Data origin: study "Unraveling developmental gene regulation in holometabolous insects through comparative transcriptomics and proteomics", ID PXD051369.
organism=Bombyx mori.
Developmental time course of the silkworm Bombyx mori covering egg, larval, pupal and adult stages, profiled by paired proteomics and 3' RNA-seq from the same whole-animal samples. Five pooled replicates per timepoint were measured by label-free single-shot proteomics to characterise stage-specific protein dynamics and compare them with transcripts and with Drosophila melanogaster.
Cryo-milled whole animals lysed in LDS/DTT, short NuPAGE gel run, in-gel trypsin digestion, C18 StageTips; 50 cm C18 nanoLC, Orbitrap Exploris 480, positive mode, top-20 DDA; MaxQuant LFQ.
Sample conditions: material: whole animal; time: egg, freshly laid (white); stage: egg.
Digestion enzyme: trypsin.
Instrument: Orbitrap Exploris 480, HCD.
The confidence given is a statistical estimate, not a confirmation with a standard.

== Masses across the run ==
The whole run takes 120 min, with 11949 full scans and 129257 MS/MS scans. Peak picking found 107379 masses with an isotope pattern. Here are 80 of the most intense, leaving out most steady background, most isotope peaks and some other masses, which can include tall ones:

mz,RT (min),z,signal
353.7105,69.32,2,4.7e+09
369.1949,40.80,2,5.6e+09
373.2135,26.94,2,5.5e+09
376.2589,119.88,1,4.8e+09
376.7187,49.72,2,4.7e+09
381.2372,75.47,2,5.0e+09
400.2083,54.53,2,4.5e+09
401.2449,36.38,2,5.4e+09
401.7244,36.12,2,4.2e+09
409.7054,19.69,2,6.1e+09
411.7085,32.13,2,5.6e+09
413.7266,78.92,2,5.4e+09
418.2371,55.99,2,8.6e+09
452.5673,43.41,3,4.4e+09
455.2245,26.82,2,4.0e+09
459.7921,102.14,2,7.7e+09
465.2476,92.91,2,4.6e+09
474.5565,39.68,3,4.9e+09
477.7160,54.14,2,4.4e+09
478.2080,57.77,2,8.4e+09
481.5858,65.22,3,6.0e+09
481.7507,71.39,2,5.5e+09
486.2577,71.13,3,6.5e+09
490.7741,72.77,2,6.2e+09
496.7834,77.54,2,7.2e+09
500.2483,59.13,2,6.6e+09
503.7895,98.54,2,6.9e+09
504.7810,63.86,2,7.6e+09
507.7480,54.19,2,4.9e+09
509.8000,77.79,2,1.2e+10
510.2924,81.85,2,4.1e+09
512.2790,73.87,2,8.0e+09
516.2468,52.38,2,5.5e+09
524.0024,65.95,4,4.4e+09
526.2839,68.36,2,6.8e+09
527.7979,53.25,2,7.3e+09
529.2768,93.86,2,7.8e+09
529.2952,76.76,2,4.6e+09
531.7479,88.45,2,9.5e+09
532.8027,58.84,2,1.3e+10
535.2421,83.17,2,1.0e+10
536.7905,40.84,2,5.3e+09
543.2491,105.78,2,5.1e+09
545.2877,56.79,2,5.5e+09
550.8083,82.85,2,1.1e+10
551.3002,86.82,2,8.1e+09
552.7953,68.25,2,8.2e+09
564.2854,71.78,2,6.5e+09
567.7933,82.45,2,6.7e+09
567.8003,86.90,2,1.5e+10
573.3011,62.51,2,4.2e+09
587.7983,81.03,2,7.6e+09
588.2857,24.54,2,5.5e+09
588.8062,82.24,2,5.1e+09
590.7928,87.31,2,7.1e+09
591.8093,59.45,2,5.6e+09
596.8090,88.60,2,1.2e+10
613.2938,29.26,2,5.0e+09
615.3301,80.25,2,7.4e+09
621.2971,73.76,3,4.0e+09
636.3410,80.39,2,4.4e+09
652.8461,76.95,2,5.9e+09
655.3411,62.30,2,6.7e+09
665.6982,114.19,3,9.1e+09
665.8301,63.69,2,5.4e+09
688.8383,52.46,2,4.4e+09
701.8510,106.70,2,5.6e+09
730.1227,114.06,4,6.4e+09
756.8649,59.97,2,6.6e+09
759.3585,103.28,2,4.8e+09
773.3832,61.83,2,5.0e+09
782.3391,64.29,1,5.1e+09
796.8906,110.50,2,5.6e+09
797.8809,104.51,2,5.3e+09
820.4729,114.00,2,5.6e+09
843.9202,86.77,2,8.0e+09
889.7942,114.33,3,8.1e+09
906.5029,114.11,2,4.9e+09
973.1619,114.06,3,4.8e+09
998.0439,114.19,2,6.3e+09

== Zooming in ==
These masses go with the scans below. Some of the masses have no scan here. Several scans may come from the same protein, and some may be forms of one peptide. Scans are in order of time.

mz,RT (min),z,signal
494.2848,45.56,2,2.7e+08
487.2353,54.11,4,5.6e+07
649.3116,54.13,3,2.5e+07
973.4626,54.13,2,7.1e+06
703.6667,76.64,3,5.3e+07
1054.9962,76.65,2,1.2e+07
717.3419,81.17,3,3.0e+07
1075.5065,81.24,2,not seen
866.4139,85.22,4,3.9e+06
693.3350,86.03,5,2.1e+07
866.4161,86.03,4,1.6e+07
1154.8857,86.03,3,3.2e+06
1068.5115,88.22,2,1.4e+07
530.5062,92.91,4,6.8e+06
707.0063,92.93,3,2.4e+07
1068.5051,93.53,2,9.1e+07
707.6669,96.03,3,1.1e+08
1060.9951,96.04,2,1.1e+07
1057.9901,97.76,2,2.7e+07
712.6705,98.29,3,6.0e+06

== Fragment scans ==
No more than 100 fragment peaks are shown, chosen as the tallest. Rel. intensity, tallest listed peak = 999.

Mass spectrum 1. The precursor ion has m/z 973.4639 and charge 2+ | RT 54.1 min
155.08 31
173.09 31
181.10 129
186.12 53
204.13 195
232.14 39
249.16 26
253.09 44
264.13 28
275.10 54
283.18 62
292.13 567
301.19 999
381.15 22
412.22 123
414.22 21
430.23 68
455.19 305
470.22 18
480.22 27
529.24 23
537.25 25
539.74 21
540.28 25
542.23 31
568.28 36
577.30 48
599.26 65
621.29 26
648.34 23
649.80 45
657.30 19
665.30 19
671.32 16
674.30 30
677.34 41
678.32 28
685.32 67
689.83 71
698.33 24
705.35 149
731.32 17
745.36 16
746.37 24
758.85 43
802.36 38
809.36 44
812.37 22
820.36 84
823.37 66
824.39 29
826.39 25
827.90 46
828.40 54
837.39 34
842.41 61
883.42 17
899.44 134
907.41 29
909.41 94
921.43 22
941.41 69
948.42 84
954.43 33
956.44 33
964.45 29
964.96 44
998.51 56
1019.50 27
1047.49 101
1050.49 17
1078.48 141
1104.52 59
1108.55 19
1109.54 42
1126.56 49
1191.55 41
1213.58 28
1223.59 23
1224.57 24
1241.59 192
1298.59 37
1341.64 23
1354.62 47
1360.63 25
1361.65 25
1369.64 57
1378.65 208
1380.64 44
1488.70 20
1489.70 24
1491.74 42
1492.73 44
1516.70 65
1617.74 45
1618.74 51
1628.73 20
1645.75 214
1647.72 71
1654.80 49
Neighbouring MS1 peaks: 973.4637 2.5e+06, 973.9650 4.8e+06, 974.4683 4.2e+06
Best hit: YQYIHDQVGHGAFEPGK, probability 0.99
Peaks accounted for: 301.19 (y3) | 292.13 (b2) | 455.19 (b3) | 1645.75 (b14) | 1378.65 (y13) | 204.13 (y2) | 899.44 (y9) | 412.22 (y4-H2O) | 1047.49 (b8) | 820.36 (b6) | 948.42 (b7) | 689.83 (y13++) | 430.23 (y4) | 685.32 (b12++) | 823.37 (b14++) | 1516.70 (b13) | 283.18 (y3-H2O) | 842.41 (y8) | 1104.52 (b9) | 1369.64 (b12) | 998.51 (y10) | 828.40 (y15++ 13C) | 275.10 (b2-NH3) | 186.12 (y2-H2O) | 1618.74 (a14 13C) | 1126.56 (y11) | 1654.80 (y15) | 577.30 (y5) | 827.90 (y15++) | 1617.74 (a14) | 649.80 (b11++) | 964.96 (precursor-NH3++) | 253.09 (int HD) | 758.85 (b13++) | 1109.54 (y11-NH3) | 1491.74 (y14) | 802.36 (b6-H2O) | 1298.59 (b11) | 568.28 (b4) | 155.08 (int PG) | 264.13 (a2) | 1019.50 (a8) | 480.22 (int HDQV) | 621.29 (b10++) | 540.28 (a4) | 1224.57 (y12-NH3) | 746.37 (y14++) | 1489.70 (a13 13C) | 1223.59 (y12-H2O) | 1341.64 (a12) | 648.34 (y6) | 529.24 (int YIHD) | 381.15 (int HDQ) | 414.22 (int YIH) | 1488.70 (a13) | 1628.73 (b14-NH3) | 1108.55 (y11-H2O) | 883.42 (y16-NH3++)

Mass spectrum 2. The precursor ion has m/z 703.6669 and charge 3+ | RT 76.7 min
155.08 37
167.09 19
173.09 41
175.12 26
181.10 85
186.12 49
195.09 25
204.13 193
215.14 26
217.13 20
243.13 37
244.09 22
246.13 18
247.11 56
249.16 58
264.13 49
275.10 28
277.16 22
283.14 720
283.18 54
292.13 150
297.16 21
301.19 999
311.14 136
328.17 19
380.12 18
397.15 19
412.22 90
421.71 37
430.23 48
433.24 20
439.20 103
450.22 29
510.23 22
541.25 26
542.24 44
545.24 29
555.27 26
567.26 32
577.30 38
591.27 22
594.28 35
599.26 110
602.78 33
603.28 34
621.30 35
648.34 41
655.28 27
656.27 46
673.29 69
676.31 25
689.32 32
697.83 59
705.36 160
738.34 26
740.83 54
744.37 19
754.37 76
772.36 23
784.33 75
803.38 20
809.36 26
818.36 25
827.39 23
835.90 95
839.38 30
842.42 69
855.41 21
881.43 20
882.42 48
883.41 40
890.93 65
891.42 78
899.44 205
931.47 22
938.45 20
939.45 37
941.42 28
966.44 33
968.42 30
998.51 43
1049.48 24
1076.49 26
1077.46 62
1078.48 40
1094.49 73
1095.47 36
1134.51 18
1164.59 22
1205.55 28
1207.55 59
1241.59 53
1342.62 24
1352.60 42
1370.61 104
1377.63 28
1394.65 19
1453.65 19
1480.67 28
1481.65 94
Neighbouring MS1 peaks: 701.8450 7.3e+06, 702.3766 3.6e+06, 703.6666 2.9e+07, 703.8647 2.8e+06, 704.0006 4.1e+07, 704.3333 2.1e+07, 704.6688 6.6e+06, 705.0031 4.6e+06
Relative to scan 1, this peptide measures about 163.07 Da heavier. The peaks in common include that scan's y2, y3, y4, y5, y6, y8, y9 and y10.
Best hit: FYQYIH[+15.9949]DQVGHGAFEPGK, probability 0.90
Peaks accounted for: 301.19 (y3) | 283.14 (a2) | 899.44 (y9) | 204.13 (y2) | 705.36 (y7) | 292.13 (int YQ) | 311.14 (b2) | 439.20 (b3) | 835.90 (y15++) | 412.22 (y4-H2O) | 891.42 (y16-NH3++) | 754.37 (y14++) | 842.42 (y8) | 890.93 (y16-H2O++) | 697.83 (y13++) | 249.16 (int YI-CO) | 283.18 (y3-H2O) | 1241.59 (y12) | 186.12 (y2-H2O) | 264.13 (int YQ-CO) | 430.23 (y4) | 882.42 (y9-NH3) | 998.51 (y10) | 648.34 (y6) | 577.30 (y5) | 155.08 (int PG) | 421.71 (y8++) | 621.30 (y12++) | 545.24 (int YIH[+15.9949]D) | 450.22 (y9++) | 1377.63 (y13-NH3) | 555.27 (y11-NH3++) | 195.09 (int GH) | 827.39 (y15-NH3++) | 277.16 (int YI) | 244.09 (int DQ) | 510.23 (int IH[+15.9949]DQ) | 881.43 (y9-H2O) | 1394.65 (y13) | 167.09 (int GH-CO) | 397.15 (int H[+15.9949]DQ)

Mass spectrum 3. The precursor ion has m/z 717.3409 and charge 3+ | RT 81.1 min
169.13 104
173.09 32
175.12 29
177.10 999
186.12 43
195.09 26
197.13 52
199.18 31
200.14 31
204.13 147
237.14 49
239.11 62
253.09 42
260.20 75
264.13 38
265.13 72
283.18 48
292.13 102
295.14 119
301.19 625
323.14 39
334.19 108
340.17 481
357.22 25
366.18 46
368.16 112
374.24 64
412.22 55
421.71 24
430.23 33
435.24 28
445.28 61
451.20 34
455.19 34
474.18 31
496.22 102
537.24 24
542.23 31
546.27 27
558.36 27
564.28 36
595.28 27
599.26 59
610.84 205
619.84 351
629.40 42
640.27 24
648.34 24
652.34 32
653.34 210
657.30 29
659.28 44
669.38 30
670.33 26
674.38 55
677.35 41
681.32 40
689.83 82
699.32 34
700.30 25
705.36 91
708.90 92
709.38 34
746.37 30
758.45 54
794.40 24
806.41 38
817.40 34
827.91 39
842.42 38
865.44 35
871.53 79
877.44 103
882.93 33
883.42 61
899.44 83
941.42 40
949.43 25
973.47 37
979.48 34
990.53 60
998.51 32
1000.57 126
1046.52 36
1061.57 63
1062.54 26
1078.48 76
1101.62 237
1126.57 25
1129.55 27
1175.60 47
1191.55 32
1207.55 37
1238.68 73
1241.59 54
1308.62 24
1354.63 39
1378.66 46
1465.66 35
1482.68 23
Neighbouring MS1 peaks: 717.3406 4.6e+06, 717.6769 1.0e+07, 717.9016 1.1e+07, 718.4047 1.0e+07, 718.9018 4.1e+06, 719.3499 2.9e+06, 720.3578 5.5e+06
Against scan 2, the neutral mass is about 41.02 Da heavier. Shared peaks include that scan's y4, y6, y7, y8, y8++, y9, y10 and y12.
Best hit: [+57.0215]-FYQYIHDQVGHGAFEPGK, probability 0.90
Peaks accounted for: 177.10 (a1) | 301.19 (y3) | 340.17 (a2) | 204.13 (y2) | 368.16 (b2) | 292.13 (int YQ) | 496.22 (b3) | 705.36 (y7) | 899.44 (y9) | 689.83 (y13++) | 883.42 (y16-NH3++) | 412.22 (y4-H2O) | 1241.59 (y12) | 283.18 (y3-H2O) | 366.18 (int IHD) | 1378.66 (y13) | 659.28 (b4) | 186.12 (y2-H2O) | 253.09 (int HD) | 681.32 (y13-NH3++) | 827.91 (y15++) | 264.13 (int YQ-CO) | 842.42 (y8) | 973.47 (y17++) | 455.19 (int YQY) | 882.93 (y16-H2O++) | 430.23 (y4) | 998.51 (y10) | 746.37 (y14++) | 195.09 (int GH) | 1126.57 (y11) | 421.71 (y8++) | 648.34 (y6)

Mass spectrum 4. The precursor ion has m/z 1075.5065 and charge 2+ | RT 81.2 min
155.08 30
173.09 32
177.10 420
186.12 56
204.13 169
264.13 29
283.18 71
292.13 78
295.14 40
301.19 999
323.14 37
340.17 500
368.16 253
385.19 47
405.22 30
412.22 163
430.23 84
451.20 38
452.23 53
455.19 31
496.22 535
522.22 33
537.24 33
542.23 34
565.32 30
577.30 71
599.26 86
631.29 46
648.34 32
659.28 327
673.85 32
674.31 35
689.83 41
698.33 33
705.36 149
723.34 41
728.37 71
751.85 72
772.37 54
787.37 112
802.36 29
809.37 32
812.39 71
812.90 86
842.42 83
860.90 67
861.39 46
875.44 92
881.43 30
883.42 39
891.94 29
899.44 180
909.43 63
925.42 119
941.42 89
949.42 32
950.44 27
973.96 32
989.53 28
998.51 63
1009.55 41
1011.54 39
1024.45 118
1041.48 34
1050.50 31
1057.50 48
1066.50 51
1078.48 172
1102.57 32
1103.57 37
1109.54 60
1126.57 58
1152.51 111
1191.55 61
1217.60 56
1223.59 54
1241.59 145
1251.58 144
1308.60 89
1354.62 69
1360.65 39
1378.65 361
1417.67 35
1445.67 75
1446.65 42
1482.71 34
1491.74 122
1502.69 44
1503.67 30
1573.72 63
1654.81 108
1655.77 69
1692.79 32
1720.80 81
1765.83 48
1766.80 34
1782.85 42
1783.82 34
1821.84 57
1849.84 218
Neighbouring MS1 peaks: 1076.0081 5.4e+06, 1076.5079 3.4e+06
Same neutral mass as scan 3, in a different charge state and at about the same time. Shared peaks include that scan's y7, y8, y9, y10, y11, y12, y13 and y13++.
Best hit: [+57.0215]-FYQYIHDQVGHGAFEPGK, probability 0.55
Peaks accounted for: 301.19 (y3) | 496.22 (b3) | 340.17 (a2) | 177.10 (a1) | 1378.65 (y13) | 659.28 (b4) | 368.16 (b2) | 1849.84 (b15) | 899.44 (y9) | 204.13 (y2) | 412.22 (y4-H2O) | 705.36 (y7) | 1241.59 (y12) | 1251.58 (b9) | 1491.74 (y14) | 925.42 (b15++) | 1024.45 (b7) | 787.37 (b13++) | 1152.51 (b8) | 1654.81 (y15) | 1308.60 (b10) | 430.23 (y4) | 842.42 (y8) | 1720.80 (b14) | 292.13 (int YQ) | 1445.67 (b11) | 751.85 (b12++) | 283.18 (y3-H2O) | 577.30 (y5) | 860.90 (b14++) | 909.43 (b6) | 1573.72 (b13) | 998.51 (y10) | 1109.54 (y11-NH3) | 1126.57 (y11) | 1821.84 (a15) | 186.12 (y2-H2O) | 1223.59 (y12-H2O) | 772.37 (b5) | 1066.50 (precursor-H2O++) | 1765.83 (y16-NH3) | 631.29 (a4) | 1502.69 (b12) | 1782.85 (y16) | 689.83 (y13++) | 723.34 (b11++) | 1360.65 (y13-H2O) | 883.42 (y16-NH3++) | 1417.67 (a11) | 973.96 (b16++) | 1692.79 (a14) | 648.34 (y6) | 455.19 (int YQY) | 881.43 (y9-H2O) | 155.08 (int PG) | 264.13 (int YQ-CO) | 891.94 (y16++)

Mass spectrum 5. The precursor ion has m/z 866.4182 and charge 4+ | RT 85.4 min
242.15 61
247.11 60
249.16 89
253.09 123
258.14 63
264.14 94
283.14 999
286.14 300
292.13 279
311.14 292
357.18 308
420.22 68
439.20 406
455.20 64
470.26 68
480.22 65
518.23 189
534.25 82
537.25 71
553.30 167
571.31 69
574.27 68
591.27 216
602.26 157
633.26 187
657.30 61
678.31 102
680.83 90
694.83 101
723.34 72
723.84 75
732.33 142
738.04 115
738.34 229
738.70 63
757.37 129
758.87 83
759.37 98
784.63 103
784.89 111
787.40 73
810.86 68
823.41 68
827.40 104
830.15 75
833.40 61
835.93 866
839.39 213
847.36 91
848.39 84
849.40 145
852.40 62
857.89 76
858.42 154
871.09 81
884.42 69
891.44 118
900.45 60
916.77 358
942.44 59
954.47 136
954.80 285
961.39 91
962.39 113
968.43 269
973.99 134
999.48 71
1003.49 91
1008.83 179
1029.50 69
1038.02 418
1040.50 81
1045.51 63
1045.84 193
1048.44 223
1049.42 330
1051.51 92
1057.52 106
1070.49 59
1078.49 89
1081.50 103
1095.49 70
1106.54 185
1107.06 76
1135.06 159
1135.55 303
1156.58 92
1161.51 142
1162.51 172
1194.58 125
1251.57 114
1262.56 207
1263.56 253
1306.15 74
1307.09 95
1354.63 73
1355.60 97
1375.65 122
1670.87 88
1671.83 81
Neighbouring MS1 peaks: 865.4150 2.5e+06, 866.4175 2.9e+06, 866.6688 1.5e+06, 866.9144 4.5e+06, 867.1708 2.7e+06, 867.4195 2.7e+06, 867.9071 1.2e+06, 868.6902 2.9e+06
Best hit: FYQYIHDQVGHGAFEPGK[+57.0215]HLIETFGGAAC[+57.0215]R, probability 0.45 / FYQYIHDQVGHGAFEPGKH[+57.0215]LIETFGGAAC[+57.0215]R, probability 0.30
Localization is not certain.
Peaks accounted for (best match): 283.14 (a2) | 835.93 (y15++) | 1038.02 (y19++) | 439.20 (b3) | 916.77 (y25+++) | 1135.55 (y21++ 13C) | 311.14 (b2) | 954.80 (y26+++ 13C) | 292.13 (int YQ) | 968.43 (y9) | 738.34 (y7) | 591.27 (y6) | 839.39 (y8) | 1106.54 (y20++) | 1008.83 (y27+++) | 1135.06 (y21++) | 602.26 (b4) | 954.47 (y26+++) | 973.99 (y17++) | 1194.58 (b9) | 253.09 (int HD) | 891.44 (y16-H2O++) | 738.04 (y20+++) | 1251.57 (b10) | 827.40 (y15-NH3++) | 1081.50 (y10) | 694.83 (b11++) | 759.37 (b13++ 13C) | 264.14 (int YQ-CO) | 1051.51 (y28+++) | 1670.87 (y15) | 758.87 (b13++) | 534.25 (y5) | 871.09 (y24+++) | 723.84 (b12++ 13C) | 1306.15 (y24++) | 1354.63 (b23-NH3++) | 787.40 (y14++) | 723.34 (b12++) | 1095.49 (b8) | 1029.50 (y19-NH3++) | 574.27 (a4) | 480.22 (int HDQV) | 455.20 (int YQY) | 852.40 (b6) | 900.45 (y16++)

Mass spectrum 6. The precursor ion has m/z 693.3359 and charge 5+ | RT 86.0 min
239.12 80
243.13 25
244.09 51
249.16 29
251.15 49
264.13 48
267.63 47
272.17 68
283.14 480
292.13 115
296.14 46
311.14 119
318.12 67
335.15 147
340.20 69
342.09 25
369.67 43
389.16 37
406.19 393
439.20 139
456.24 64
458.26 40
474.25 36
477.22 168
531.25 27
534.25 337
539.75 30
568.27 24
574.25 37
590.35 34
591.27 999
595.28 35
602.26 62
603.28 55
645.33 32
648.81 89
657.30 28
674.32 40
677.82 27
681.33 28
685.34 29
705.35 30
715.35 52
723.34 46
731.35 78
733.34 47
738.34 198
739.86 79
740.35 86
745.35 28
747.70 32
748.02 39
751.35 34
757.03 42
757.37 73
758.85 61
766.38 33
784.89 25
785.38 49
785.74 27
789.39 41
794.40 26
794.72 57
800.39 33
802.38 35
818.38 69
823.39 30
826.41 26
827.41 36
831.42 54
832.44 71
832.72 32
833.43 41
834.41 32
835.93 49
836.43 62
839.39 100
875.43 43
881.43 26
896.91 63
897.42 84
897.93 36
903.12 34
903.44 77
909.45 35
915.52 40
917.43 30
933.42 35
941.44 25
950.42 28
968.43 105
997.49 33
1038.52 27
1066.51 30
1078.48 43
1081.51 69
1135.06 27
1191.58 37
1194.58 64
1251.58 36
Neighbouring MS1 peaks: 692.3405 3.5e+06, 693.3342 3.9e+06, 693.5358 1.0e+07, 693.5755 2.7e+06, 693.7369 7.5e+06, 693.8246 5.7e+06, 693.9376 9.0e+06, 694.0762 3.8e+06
Best hit: FYQYIHDQVGHGAFEPGK[+57.0215]HLIETFGGAAC[+57.0215]R, probability 0.45 / FYQYIHDQVGHGAFEPGKH[+57.0215]LIETFGGAAC[+57.0215]R, probability 0.25
Localization is not certain.
Peaks accounted for (best match): 591.27 (y6) | 283.14 (a2) | 406.19 (y3) | 534.25 (y5) | 738.34 (y7) | 477.22 (y4) | 335.15 (y2) | 439.20 (b3) | 311.14 (b2) | 292.13 (int YQ) | 968.43 (y9) | 839.39 (y8) | 897.42 (b15++ 13C) | 239.12 (y4++) | 757.37 (b19+++ 13C) | 340.20 (int PGK[+57.0215]) | 1081.51 (y10) | 318.12 (y2-NH3) | 896.91 (b15++) | 602.26 (b4) | 836.43 (y15++ 13C) | 758.85 (b13++) | 794.72 (b20+++) | 715.35 (b5) | 244.09 (int DQ) | 251.15 (int IH) | 835.93 (y15++) | 264.13 (int YQ-CO) | 267.63 (y5++) | 296.14 (y6++) | 723.34 (b12++) | 369.67 (y7++) | 875.43 (b22+++) | 757.03 (b19+++) | 389.16 (y3-NH3) | 1191.58 (b20++) | 1251.58 (b10) | 827.41 (y15-NH3++) | 1066.51 (b18++) | 1135.06 (y21++) | 243.13 (int IE)

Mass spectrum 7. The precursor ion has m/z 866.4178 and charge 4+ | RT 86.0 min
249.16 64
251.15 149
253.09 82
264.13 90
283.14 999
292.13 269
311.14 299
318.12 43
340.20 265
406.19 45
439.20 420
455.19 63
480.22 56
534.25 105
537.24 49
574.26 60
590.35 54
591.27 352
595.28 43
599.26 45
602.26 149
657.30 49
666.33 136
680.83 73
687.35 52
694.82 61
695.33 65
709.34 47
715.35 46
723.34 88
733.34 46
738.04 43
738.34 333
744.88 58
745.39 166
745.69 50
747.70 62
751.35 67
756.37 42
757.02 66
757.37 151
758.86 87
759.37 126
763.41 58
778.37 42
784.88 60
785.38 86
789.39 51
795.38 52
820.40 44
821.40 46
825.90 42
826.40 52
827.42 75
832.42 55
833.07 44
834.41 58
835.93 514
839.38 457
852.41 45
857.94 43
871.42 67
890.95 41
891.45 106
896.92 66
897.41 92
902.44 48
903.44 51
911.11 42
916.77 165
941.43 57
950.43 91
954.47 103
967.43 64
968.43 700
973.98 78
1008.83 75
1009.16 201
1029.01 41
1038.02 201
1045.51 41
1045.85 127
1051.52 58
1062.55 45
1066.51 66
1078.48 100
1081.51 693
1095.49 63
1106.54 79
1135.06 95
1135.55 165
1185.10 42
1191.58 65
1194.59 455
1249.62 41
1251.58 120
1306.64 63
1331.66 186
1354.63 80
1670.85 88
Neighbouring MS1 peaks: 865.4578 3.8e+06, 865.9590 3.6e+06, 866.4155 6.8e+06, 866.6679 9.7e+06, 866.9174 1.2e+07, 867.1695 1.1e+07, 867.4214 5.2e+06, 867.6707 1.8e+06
Best hit: FYQYIHDQVGHGAFEPGK[+57.0215]HLIETFGGAAC[+57.0215]R, probability 0.70
Peaks accounted for: 283.14 (a2) | 968.43 (y9) | 1081.51 (y10) | 835.93 (y15++) | 839.38 (y8) | 1194.59 (y11) | 439.20 (b3) | 591.27 (y6) | 738.34 (y7) | 311.14 (b2) | 292.13 (int YQ) | 340.20 (int PGK[+57.0215]) | 1009.16 (y27+++ 13C) | 1038.02 (y19++) | 1331.66 (y12) | 916.77 (y25+++) | 1135.55 (y21++ 13C) | 251.15 (int IH) | 602.26 (b4) | 666.33 (y12++) | 1251.58 (b10) | 891.45 (y16-H2O++) | 534.25 (y5) | 954.47 (y26+++) | 1135.06 (y21++) | 897.41 (b15++ 13C) | 264.13 (int YQ-CO) | 723.34 (b12++) | 1670.85 (y15) | 253.09 (int HD) | 1106.54 (y20++) | 973.98 (y17++) | 1008.83 (y27+++) | 827.42 (y15-NH3++) | 1066.51 (b18++) | 757.02 (b19+++) | 896.92 (b15++) | 695.33 (b11++ 13C) | 1191.58 (b20++) | 967.43 (b7) | 455.19 (int YQY) | 1095.49 (b8) | 694.82 (b11++) | 1051.52 (y28+++) | 480.22 (int HDQV) | 832.42 (b21+++) | 590.35 (int PGK[+57.0215]HL) | 687.35 (a5) | 715.35 (b5) | 406.19 (y3) | 852.41 (b6) | 318.12 (y2-NH3) | 1029.01 (y19-H2O++)

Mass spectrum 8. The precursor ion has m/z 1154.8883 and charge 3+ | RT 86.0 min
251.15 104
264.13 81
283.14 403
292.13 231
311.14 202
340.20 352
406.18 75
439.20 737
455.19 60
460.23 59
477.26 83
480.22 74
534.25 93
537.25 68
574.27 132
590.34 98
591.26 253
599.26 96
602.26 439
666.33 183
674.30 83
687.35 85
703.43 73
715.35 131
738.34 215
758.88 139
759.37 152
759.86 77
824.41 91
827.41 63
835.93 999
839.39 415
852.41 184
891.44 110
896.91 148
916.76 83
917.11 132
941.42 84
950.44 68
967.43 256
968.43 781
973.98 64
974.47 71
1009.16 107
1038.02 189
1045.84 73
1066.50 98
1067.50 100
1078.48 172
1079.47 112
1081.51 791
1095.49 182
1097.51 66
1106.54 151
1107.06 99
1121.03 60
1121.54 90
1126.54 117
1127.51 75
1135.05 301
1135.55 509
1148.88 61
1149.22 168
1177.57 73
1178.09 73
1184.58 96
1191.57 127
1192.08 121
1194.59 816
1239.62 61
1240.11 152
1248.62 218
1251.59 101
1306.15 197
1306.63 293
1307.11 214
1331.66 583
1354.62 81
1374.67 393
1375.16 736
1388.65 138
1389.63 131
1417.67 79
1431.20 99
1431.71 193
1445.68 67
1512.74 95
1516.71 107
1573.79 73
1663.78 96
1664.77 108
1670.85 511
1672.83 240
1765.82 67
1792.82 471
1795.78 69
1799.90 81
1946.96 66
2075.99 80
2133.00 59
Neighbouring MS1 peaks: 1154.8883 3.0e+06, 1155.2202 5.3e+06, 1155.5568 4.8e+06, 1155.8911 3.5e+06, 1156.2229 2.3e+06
Against scan 2, this peptide measures about 1353.66 Da heavier. Shared peaks include that scan's b2 and b3. Shifted by that mass, divided by the ion's charge: scan 2's y13++ to 1374.67 (y25++ here), y14++ to 1431.20 (y26++ here), y15++ to 1512.74 (y27++ here).
Best hit: FYQYIHDQVGHGAFEPGK[+57.0215]HLIETFGGAAC[+57.0215]R, probability 0.85
Peaks accounted for: 835.93 (y15++) | 1194.59 (y11) | 1081.51 (y10) | 968.43 (y9) | 439.20 (b3) | 1375.16 (y25++ 13C) | 1331.66 (y12) | 1670.85 (y15) | 1135.55 (b19++ 13C) | 1792.82 (b15) | 602.26 (b4) | 839.39 (y8) | 283.14 (a2) | 1374.67 (y25++) | 340.20 (int PGK[+57.0215]) | 1135.05 (b19++) | 967.43 (b7) | 591.26 (y6) | 292.13 (int YQ) | 1248.62 (y23++) | 738.34 (y7) | 311.14 (b2) | 1306.15 (y24++) | 1431.71 (y26++ 13C) | 1038.02 (y19++) | 852.41 (b6) | 666.33 (y12++) | 1095.49 (b8) | 1078.48 (b8-NH3) | 1149.22 (precursor-NH3+++) | 759.37 (y13++ 13C) | 1240.11 (y23-NH3++) | 1106.54 (y20++) | 896.91 (b15++) | 758.88 (y13++) | 1388.65 (b11) | 574.27 (a4) | 715.35 (b5) | 1191.57 (b20++) | 1126.54 (b19-NH3++) | 891.44 (y16-H2O++) | 1664.77 (b14 13C) | 1516.71 (b13) | 251.15 (int IH) | 1251.59 (b10) | 1067.50 (a8) | 1431.20 (y26++) | 1066.50 (b18++) | 590.34 (int PGK[+57.0215]HL) | 1184.58 (y22++) | 1663.78 (b14) | 1512.74 (y27++) | 534.25 (y5) | 824.41 (a6) | 687.35 (a5) | 477.26 (int PGK[+57.0215]H) | 1799.90 (y16) | 264.13 (int YQ-CO) | 1354.62 (b23-NH3++) | 1417.67 (a12) | 406.18 (y3) | 480.22 (int HDQV) | 1573.79 (y14) | 1177.57 (y11-NH3) | 1445.68 (b12) | 1946.96 (y17) | 973.98 (y17++) | 827.41 (y15-NH3++) | 1239.62 (b21-NH3++) | 1148.88 (precursor-H2O+++) | 455.19 (int YQY)

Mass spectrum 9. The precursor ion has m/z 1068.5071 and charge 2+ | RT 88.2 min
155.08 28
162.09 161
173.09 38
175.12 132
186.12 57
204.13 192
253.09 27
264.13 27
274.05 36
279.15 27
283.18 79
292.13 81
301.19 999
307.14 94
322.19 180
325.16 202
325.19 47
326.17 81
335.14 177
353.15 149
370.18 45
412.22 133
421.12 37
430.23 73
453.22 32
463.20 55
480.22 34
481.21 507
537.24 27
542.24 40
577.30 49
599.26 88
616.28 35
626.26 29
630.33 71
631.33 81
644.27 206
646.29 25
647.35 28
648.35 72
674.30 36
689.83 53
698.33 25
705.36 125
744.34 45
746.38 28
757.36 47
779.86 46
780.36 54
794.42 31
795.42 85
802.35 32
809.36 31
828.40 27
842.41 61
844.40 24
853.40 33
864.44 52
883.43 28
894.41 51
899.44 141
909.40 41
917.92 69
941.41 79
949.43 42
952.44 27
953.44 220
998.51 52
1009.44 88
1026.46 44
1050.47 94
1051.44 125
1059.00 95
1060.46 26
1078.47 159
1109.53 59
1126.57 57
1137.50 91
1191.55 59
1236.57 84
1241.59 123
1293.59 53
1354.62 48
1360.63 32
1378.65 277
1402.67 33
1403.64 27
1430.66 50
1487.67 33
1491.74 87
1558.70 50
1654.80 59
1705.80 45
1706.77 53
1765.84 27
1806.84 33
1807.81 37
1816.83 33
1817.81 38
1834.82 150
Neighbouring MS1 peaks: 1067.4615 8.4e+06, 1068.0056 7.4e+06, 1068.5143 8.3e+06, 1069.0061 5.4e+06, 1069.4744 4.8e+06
Compared with scan 3, the neutral mass is about 14.00 Da lighter. Shared peaks include that scan's y8, y9, y10, y11, y12, y13, y13++ and y14++.
Best hit: [+43.0058]-FYQYIHDQVGHGAFEPGK, probability 0.85
Peaks accounted for: 301.19 (y3) | 1378.65 (y13) | 204.13 (y2) | 899.44 (y9) | 412.22 (y4-H2O) | 705.36 (y7) | 1241.59 (y12) | 1491.74 (y14) | 283.18 (y3-H2O) | 430.23 (y4) | 630.33 (y6-H2O) | 842.41 (y8) | 1654.80 (y15) | 1109.53 (y11-NH3) | 1126.57 (y11) | 186.12 (y2-H2O) | 780.36 (b13++) | 689.83 (y13++) | 1706.77 (b14) | 998.51 (y10) | 577.30 (y5) | 909.40 (b15-H2O++) | 1817.81 (b15-H2O) | 480.22 (int HDQV) | 883.43 (y16-NH3++) | 746.38 (y14++) | 1765.84 (y16-NH3)

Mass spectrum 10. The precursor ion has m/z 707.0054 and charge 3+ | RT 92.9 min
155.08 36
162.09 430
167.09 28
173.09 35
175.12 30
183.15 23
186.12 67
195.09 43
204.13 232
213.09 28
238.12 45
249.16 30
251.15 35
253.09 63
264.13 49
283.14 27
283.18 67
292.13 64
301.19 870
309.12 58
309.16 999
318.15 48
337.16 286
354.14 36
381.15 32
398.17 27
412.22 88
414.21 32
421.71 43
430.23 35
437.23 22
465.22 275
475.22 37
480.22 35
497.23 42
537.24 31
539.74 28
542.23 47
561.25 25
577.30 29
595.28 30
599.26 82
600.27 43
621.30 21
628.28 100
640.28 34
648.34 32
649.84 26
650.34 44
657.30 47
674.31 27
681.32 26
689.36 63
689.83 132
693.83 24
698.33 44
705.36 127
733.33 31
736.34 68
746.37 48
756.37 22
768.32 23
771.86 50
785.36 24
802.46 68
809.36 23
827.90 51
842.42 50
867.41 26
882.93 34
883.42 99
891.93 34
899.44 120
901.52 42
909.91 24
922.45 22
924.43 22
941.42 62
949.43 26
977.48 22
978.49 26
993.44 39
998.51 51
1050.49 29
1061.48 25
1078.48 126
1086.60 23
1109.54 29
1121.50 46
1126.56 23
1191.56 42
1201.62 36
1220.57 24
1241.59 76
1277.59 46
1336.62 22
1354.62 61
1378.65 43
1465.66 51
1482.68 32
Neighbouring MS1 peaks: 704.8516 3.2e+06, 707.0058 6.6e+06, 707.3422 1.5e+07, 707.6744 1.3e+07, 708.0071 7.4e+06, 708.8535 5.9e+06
Against scan 3, the neutral mass is about 31.01 Da lighter. The peaks in common include that scan's y9, y10, y11, y12, y13, y13++, y14++ and y15++. Moved by the same mass: that scan's b2 to 337.16, b3 to 465.22, b4 to 628.28.
Best hit: [+26.0157]-FYQYIHDQVGHGAFEPGK, probability 0.75
Peaks accounted for: 309.16 (a2) | 301.19 (y3) | 337.16 (b2) | 465.22 (b3) | 204.13 (y2) | 689.83 (y13++) | 705.36 (y7) | 899.44 (y9) | 628.28 (b4) | 883.42 (y16-NH3++) | 412.22 (y4-H2O) | 1241.59 (y12) | 736.34 (b12++) | 186.12 (y2-H2O) | 283.18 (y3-H2O) | 292.13 (int YQ) | 253.09 (int HD) | 827.90 (y15++) | 998.51 (y10) | 771.86 (b13++) | 842.42 (y8) | 264.13 (int YQ-CO) | 746.37 (y14++) | 1121.50 (b8) | 1277.59 (b10) | 1378.65 (y13) | 421.71 (y8++) | 195.09 (int GH) | 497.23 (b7++) | 993.44 (b7) | 155.08 (int PG) | 480.22 (int HDQV) | 430.23 (y4) | 251.15 (int IH) | 882.93 (y16-H2O++) | 891.93 (y16++) | 414.21 (int YIH) | 648.34 (y6) | 381.15 (int HDQ) | 1109.54 (y11-NH3) | 577.30 (y5) | 167.09 (int GH-CO) | 681.32 (y13-NH3++) | 949.43 (b16-H2O++) | 561.25 (b8++) | 1220.57 (b9) | 909.91 (b15++) | 1126.56 (y11) | 621.30 (y12++)

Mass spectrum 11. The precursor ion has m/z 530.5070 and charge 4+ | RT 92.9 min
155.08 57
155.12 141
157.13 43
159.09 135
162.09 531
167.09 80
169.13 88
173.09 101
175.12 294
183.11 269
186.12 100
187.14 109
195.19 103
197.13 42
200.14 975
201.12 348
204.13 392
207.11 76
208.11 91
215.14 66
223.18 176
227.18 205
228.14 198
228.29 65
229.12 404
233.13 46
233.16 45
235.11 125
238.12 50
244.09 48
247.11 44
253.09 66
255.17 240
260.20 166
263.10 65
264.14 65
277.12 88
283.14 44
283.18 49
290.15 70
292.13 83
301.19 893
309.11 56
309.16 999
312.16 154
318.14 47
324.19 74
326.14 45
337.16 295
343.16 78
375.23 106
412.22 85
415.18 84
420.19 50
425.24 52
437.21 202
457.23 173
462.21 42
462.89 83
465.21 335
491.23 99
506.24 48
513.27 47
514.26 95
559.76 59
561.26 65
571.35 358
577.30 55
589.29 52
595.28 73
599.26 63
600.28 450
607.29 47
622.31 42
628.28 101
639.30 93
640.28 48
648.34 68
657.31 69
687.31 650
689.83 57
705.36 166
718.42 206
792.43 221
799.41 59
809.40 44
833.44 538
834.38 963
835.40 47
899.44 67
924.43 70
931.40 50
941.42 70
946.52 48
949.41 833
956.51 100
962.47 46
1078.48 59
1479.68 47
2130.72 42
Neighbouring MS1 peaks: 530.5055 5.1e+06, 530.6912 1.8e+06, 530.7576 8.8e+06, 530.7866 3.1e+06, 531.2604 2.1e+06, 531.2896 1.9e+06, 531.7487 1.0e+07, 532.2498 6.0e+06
Against scan 3, this peptide measures about 31.00 Da lighter. Shared peaks include scan 3's y2, y3, y6, y7, y9 and y13++. Moved by the same mass: that scan's b2 to 337.16, b3 to 465.21, b4 to 628.28.
Best hit: [+26.0157]-FYQYIHDQVGHGAFEPGK, probability 0.85
Peaks accounted for: 309.16 (a2) | 301.19 (y3) | 600.28 (a4) | 204.13 (y2) | 465.21 (b3) | 337.16 (b2) | 437.21 (a3) | 705.36 (y7) | 628.28 (b4) | 186.12 (y2-H2O) | 491.23 (b12+++) | 639.30 (b10++) | 412.22 (y4-H2O) | 343.16 (int DQV) | 648.34 (y6) | 899.44 (y9) | 561.26 (b8++) | 689.83 (y13++) | 577.30 (y5) | 283.18 (y3-H2O)

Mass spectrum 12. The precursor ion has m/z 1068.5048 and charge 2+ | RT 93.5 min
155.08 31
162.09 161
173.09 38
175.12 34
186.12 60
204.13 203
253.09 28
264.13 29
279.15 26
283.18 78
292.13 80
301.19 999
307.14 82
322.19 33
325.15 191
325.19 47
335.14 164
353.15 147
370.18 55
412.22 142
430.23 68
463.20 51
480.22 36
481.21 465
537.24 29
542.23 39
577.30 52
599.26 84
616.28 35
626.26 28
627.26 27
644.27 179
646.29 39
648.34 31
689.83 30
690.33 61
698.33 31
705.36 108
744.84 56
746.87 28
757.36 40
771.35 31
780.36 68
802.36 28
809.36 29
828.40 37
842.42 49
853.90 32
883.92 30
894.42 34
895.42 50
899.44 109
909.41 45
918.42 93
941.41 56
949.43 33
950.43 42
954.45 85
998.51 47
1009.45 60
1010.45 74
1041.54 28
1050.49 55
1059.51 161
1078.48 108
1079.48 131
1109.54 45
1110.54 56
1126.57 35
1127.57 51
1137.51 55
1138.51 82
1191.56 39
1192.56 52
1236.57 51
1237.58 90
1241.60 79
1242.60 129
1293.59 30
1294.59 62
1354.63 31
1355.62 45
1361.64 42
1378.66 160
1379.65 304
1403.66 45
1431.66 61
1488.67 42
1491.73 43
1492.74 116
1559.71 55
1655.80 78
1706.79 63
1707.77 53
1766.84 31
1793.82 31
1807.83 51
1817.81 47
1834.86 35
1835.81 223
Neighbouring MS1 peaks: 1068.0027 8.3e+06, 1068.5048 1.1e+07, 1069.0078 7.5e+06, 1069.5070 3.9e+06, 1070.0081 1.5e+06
Same precursor as scan 9, but 5 min later. The peaks in common include scan 9's y8, y9, y10, y11, y12, y13, y13++ and y14.
Best hit: [+43.0058]-FYQYIHDQVGHGAFEPGK, probability 0.60
Peaks accounted for: 301.19 (y3) | 1835.81 (b15) | 204.13 (y2) | 1059.51 (precursor-H2O++) | 1378.66 (y13) | 412.22 (y4-H2O) | 899.44 (y9) | 705.36 (y7) | 918.42 (b15++) | 1237.58 (b9) | 1138.51 (b8) | 292.13 (int YQ) | 1241.60 (y12) | 283.18 (y3-H2O) | 1010.45 (b7) | 780.36 (b13++) | 430.23 (y4) | 1706.79 (b14) | 1294.59 (b10) | 1431.66 (b11) | 186.12 (y2-H2O) | 744.84 (b12++) | 1110.54 (y11-NH3 13C) | 1559.71 (b13) | 577.30 (y5) | 1807.83 (a15) | 895.42 (b6) | 842.42 (y8) | 998.51 (y10) | 1817.81 (b15-H2O) | 1403.66 (a11) | 1109.54 (y11-NH3) | 909.41 (b15-H2O++) | 1491.73 (y14) | 1488.67 (b12) | 1361.64 (y13-NH3) | 480.22 (int HDQV) | 1126.57 (y11) | 853.90 (b14++) | 155.08 (int PG) | 648.34 (y6) | 771.35 (b13-H2O++) | 689.83 (y13++) | 264.13 (int YQ-CO) | 253.09 (int HD) | 627.26 (b4-H2O)

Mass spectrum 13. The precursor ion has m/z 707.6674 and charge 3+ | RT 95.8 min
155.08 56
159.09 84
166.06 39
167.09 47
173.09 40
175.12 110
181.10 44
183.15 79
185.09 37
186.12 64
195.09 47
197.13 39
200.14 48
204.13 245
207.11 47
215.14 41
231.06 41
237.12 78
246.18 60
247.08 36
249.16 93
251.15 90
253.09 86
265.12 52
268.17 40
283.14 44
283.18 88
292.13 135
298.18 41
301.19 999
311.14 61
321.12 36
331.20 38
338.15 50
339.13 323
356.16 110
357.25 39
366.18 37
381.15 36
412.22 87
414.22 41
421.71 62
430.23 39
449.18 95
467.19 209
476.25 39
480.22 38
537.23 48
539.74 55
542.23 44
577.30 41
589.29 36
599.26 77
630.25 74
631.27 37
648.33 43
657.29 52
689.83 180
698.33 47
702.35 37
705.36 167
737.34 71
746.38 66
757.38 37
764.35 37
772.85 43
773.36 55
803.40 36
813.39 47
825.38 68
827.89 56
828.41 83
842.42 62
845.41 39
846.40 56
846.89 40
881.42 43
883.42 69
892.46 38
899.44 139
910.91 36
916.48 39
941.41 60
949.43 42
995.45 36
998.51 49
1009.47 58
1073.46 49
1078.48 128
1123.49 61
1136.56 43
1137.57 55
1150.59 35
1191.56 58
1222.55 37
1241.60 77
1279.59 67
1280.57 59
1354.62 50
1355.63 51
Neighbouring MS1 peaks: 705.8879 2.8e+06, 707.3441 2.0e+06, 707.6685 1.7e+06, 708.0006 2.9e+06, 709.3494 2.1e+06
Relative to scan 3, the neutral mass is about 29.02 Da lighter. Shared peaks include scan 3's y8, y8++, y9, y10, y12, y13++, y14++ and y15++. Moved by the same mass: scan 3's b2 to 339.13, b3 to 467.19, b4 to 630.25.
Best hit: [+27.9949]-FYQYIHDQVGHGAFEPGK, probability 0.75
Peaks accounted for: 301.19 (y3) | 339.13 (b2) | 204.13 (y2) | 467.19 (b3) | 689.83 (y13++) | 705.36 (y7) | 899.44 (y9) | 292.13 (int YQ) | 449.18 (b3-H2O) | 251.15 (int IH) | 283.18 (y3-H2O) | 412.22 (y4-H2O) | 253.09 (int HD) | 1241.60 (y12) | 630.25 (b4) | 737.34 (b12++) | 883.42 (y16-NH3++) | 825.38 (y8-NH3) | 1279.59 (b10) | 746.38 (y14++) | 186.12 (y2-H2O) | 421.71 (y8++) | 842.42 (y8) | 1123.49 (b8) | 311.14 (a2) | 155.08 (int PG) | 827.89 (y15++) | 773.36 (b13++ 13C) | 998.51 (y10) | 195.09 (int GH) | 167.09 (int GH-CO) | 772.85 (b13++) | 648.33 (y6) | 414.22 (int YIH) | 577.30 (y5) | 430.23 (y4) | 480.22 (int HDQV) | 366.18 (int IHD) | 1222.55 (b9) | 910.91 (b15++) | 321.12 (b2-H2O) | 381.15 (int HDQ)

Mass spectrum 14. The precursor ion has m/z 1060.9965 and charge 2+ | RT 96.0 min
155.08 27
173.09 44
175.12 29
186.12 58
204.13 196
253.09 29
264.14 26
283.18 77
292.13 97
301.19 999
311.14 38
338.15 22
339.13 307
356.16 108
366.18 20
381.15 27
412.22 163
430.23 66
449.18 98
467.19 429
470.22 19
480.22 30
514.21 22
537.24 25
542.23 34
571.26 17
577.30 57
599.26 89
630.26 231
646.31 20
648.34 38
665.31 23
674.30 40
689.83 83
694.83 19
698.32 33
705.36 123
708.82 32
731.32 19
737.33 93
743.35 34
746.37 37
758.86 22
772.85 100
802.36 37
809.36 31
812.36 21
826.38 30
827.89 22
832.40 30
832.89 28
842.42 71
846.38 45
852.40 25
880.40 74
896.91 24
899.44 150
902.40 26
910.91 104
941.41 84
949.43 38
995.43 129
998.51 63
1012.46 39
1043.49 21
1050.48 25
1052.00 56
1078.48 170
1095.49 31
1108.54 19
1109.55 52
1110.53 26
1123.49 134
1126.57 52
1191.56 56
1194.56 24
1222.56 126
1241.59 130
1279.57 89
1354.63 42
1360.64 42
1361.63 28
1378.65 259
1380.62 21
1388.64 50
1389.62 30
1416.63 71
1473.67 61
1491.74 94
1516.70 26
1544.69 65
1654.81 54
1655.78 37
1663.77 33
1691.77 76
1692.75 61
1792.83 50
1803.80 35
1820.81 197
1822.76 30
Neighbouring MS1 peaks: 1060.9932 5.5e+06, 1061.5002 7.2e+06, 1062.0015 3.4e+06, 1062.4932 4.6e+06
Compared with scan 3, the neutral mass is about 29.02 Da lighter. Shared peaks include scan 3's y9, y10, y11, y12, y13, y13++, y14++ and y15++. Shifted by that mass: scan 3's b2 to 339.13, b3 to 467.19, b4 to 630.26.
Best hit: [+27.9949]-FYQYIHDQVGHGAFEPGK, probability 0.80
Peaks accounted for: 301.19 (y3) | 467.19 (b3) | 339.13 (b2) | 1378.65 (y13) | 630.26 (b4) | 1820.81 (b15) | 204.13 (y2) | 412.22 (y4-H2O) | 899.44 (y9) | 1123.49 (b8) | 1241.59 (y12) | 995.43 (b7) | 1222.56 (b9) | 705.36 (y7) | 910.91 (b15++) | 772.85 (b13++) | 449.18 (b3-H2O) | 292.13 (int YQ) | 1491.74 (y14) | 737.33 (b12++) | 1279.57 (b10) | 689.83 (y13++) | 283.18 (y3-H2O) | 1691.77 (b14) | 880.40 (b6) | 1416.63 (b11) | 842.42 (y8) | 430.23 (y4) | 1544.69 (b13) | 998.51 (y10) | 1473.67 (b12) | 186.12 (y2-H2O) | 577.30 (y5) | 1052.00 (precursor-H2O++) | 1654.81 (y15) | 1126.57 (y11) | 1109.55 (y11-NH3) | 1388.64 (a11) | 846.38 (b14++) | 1360.64 (y13-H2O) | 311.14 (a2) | 648.34 (y6) | 746.37 (y14++) | 1803.80 (b15-NH3) | 743.35 (b5) | 1663.77 (a14) | 708.82 (b11++) | 1095.49 (a8) | 480.22 (int HDQV) | 253.09 (int HD) | 1361.63 (y13-NH3) | 381.15 (int HDQ) | 155.08 (int PG) | 902.40 (b15-NH3++) | 264.14 (int YQ-CO) | 1516.70 (a13) | 852.40 (a6) | 1194.56 (a9) | 827.89 (y15++) | 366.18 (int IHD)

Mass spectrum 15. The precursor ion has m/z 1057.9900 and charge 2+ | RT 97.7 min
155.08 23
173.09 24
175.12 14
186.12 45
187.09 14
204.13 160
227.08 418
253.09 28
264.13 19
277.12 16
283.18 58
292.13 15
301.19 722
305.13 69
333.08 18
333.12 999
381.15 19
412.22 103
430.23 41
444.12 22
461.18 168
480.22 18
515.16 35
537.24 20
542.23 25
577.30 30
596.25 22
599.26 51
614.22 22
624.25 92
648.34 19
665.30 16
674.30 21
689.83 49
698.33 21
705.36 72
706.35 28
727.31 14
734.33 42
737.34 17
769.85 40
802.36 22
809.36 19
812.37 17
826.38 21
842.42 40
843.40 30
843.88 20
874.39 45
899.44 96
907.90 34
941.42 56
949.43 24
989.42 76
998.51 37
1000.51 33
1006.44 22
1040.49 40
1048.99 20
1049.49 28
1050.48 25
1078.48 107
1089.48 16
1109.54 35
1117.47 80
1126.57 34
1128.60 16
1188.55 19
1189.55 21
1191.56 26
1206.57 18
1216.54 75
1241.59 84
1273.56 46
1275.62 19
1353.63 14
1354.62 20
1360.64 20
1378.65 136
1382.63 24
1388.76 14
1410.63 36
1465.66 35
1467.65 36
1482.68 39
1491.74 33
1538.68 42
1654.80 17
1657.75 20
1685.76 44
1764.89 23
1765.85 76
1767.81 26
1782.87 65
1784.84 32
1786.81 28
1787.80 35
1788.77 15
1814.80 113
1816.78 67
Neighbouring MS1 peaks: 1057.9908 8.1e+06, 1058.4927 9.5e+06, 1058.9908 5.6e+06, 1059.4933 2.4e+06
Best hit: unidentified

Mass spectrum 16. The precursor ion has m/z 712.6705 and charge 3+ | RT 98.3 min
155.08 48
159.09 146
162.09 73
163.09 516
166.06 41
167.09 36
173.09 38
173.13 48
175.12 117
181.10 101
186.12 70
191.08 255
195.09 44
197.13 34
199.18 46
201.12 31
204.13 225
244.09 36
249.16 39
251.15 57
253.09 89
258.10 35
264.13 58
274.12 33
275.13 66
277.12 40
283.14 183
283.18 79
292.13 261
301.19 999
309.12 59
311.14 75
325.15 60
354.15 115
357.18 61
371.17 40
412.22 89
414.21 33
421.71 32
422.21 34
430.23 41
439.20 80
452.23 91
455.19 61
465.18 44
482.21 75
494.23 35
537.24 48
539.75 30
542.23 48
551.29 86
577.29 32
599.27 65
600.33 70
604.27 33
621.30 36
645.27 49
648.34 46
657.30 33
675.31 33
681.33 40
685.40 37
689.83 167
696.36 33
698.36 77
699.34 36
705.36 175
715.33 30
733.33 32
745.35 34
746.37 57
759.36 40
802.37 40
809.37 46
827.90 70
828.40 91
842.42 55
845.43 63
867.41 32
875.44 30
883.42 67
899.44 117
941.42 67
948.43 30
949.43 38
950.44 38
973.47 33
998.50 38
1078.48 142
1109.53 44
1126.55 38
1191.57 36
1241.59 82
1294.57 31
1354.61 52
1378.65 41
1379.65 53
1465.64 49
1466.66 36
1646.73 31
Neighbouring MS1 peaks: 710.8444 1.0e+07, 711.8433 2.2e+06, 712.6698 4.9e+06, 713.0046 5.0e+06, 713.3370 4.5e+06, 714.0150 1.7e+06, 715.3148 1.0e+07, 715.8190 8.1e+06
Same neutral mass as scan 9, in a different charge state, but 10 min later. Shared peaks include scan 9's y8, y9, y10, y11, y12, y13, y13++ and y14++.
Best hit: [+43.0058]-FYQYIHDQVGHGAFEPGK, probability 0.90
Peaks accounted for: 301.19 (y3) | 163.09 (a1) | 292.13 (int YQ) | 191.08 (b1) | 204.13 (y2) | 705.36 (y7) | 689.83 (y13++) | 899.44 (y9) | 354.15 (b2) | 828.40 (y15++ 13C) | 253.09 (int HD) | 412.22 (y4-H2O) | 1241.59 (y12) | 439.20 (b6-H2O++) | 283.18 (y3-H2O) | 482.21 (b3) | 186.12 (y2-H2O) | 827.90 (y15++) | 883.42 (y16-NH3++) | 455.19 (int YQY) | 264.13 (int YQ-CO) | 251.15 (int IH) | 746.37 (y14++) | 842.42 (y8) | 1379.65 (y13 13C) | 645.27 (b4) | 155.08 (int PG) | 648.34 (y6) | 1109.53 (y11-NH3) | 195.09 (int GH) | 465.18 (b3-NH3) | 1378.65 (y13) | 430.23 (y4) | 277.12 (int FE) | 998.50 (y10) | 1126.55 (y11) | 167.09 (int GH-CO) | 244.09 (int DQ) | 621.30 (y12++) | 422.21 (int QVGH) | 973.47 (y17++) | 414.21 (int YIH) | 577.29 (y5) | 421.71 (y8++) | 1294.57 (b10)

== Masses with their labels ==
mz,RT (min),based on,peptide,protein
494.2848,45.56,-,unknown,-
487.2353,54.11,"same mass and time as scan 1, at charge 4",YQYIHDQVGHGAFEPGK,Egg-specific protein (Q17219)
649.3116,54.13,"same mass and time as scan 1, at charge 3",YQYIHDQVGHGAFEPGK,Egg-specific protein (Q17219)
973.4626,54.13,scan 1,YQYIHDQVGHGAFEPGK,Egg-specific protein (Q17219)
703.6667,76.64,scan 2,FYQYIH[+15.9949]DQVGHGAFEPGK,Egg-specific protein (Q17219)
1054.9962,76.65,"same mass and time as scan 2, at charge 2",FYQYIH[+15.9949]DQVGHGAFEPGK,Egg-specific protein (Q17219)
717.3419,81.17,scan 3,[+57.0215]-FYQYIHDQVGHGAFEPGK,Egg-specific protein (Q17219)
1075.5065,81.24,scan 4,[+57.0215]-FYQYIHDQVGHGAFEPGK (uncertain),"Egg-specific protein (Q17219), if the peptide is right"
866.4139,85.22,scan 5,FYQYIHDQVGHGAFEPGK[+57.0215]HLIETFGGAAC[+57.0215]R (only a guess),"Egg-specific protein (Q17219), if the peptide is right"
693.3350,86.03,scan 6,FYQYIHDQVGHGAFEPGK[+57.0215]HLIETFGGAAC[+57.0215]R (only a guess),"Egg-specific protein (Q17219), if the peptide is right"
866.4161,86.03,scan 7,FYQYIHDQVGHGAFEPGK[+57.0215]HLIETFGGAAC[+57.0215]R (uncertain),"Egg-specific protein (Q17219), if the peptide is right"
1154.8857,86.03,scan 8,FYQYIHDQVGHGAFEPGK[+57.0215]HLIETFGGAAC[+57.0215]R,Egg-specific protein (Q17219)
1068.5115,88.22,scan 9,[+43.0058]-FYQYIHDQVGHGAFEPGK,Egg-specific protein (Q17219)
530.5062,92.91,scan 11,[+26.0157]-FYQYIHDQVGHGAFEPGK,Egg-specific protein (Q17219)
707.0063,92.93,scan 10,[+26.0157]-FYQYIHDQVGHGAFEPGK (uncertain),"Egg-specific protein (Q17219), if the peptide is right"
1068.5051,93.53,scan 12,[+43.0058]-FYQYIHDQVGHGAFEPGK (uncertain),"Egg-specific protein (Q17219), if the peptide is right"
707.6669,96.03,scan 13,[+27.9949]-FYQYIHDQVGHGAFEPGK (uncertain),"Egg-specific protein (Q17219), if the peptide is right"
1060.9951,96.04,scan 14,[+27.9949]-FYQYIHDQVGHGAFEPGK (uncertain),"Egg-specific protein (Q17219), if the peptide is right"
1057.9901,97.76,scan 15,unknown,-
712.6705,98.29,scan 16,[+43.0058]-FYQYIHDQVGHGAFEPGK,Egg-specific protein (Q17219)

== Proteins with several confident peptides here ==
- Scans 1, 2, 3, 8, 9, 11 and 16: 3 peptides of Egg-specific protein (693022, Q17219). These scans cover residues 377-406 of its 559 residues. Scans 4, 5, 6, 7, 10, 12, 13 and 14 may belong here too.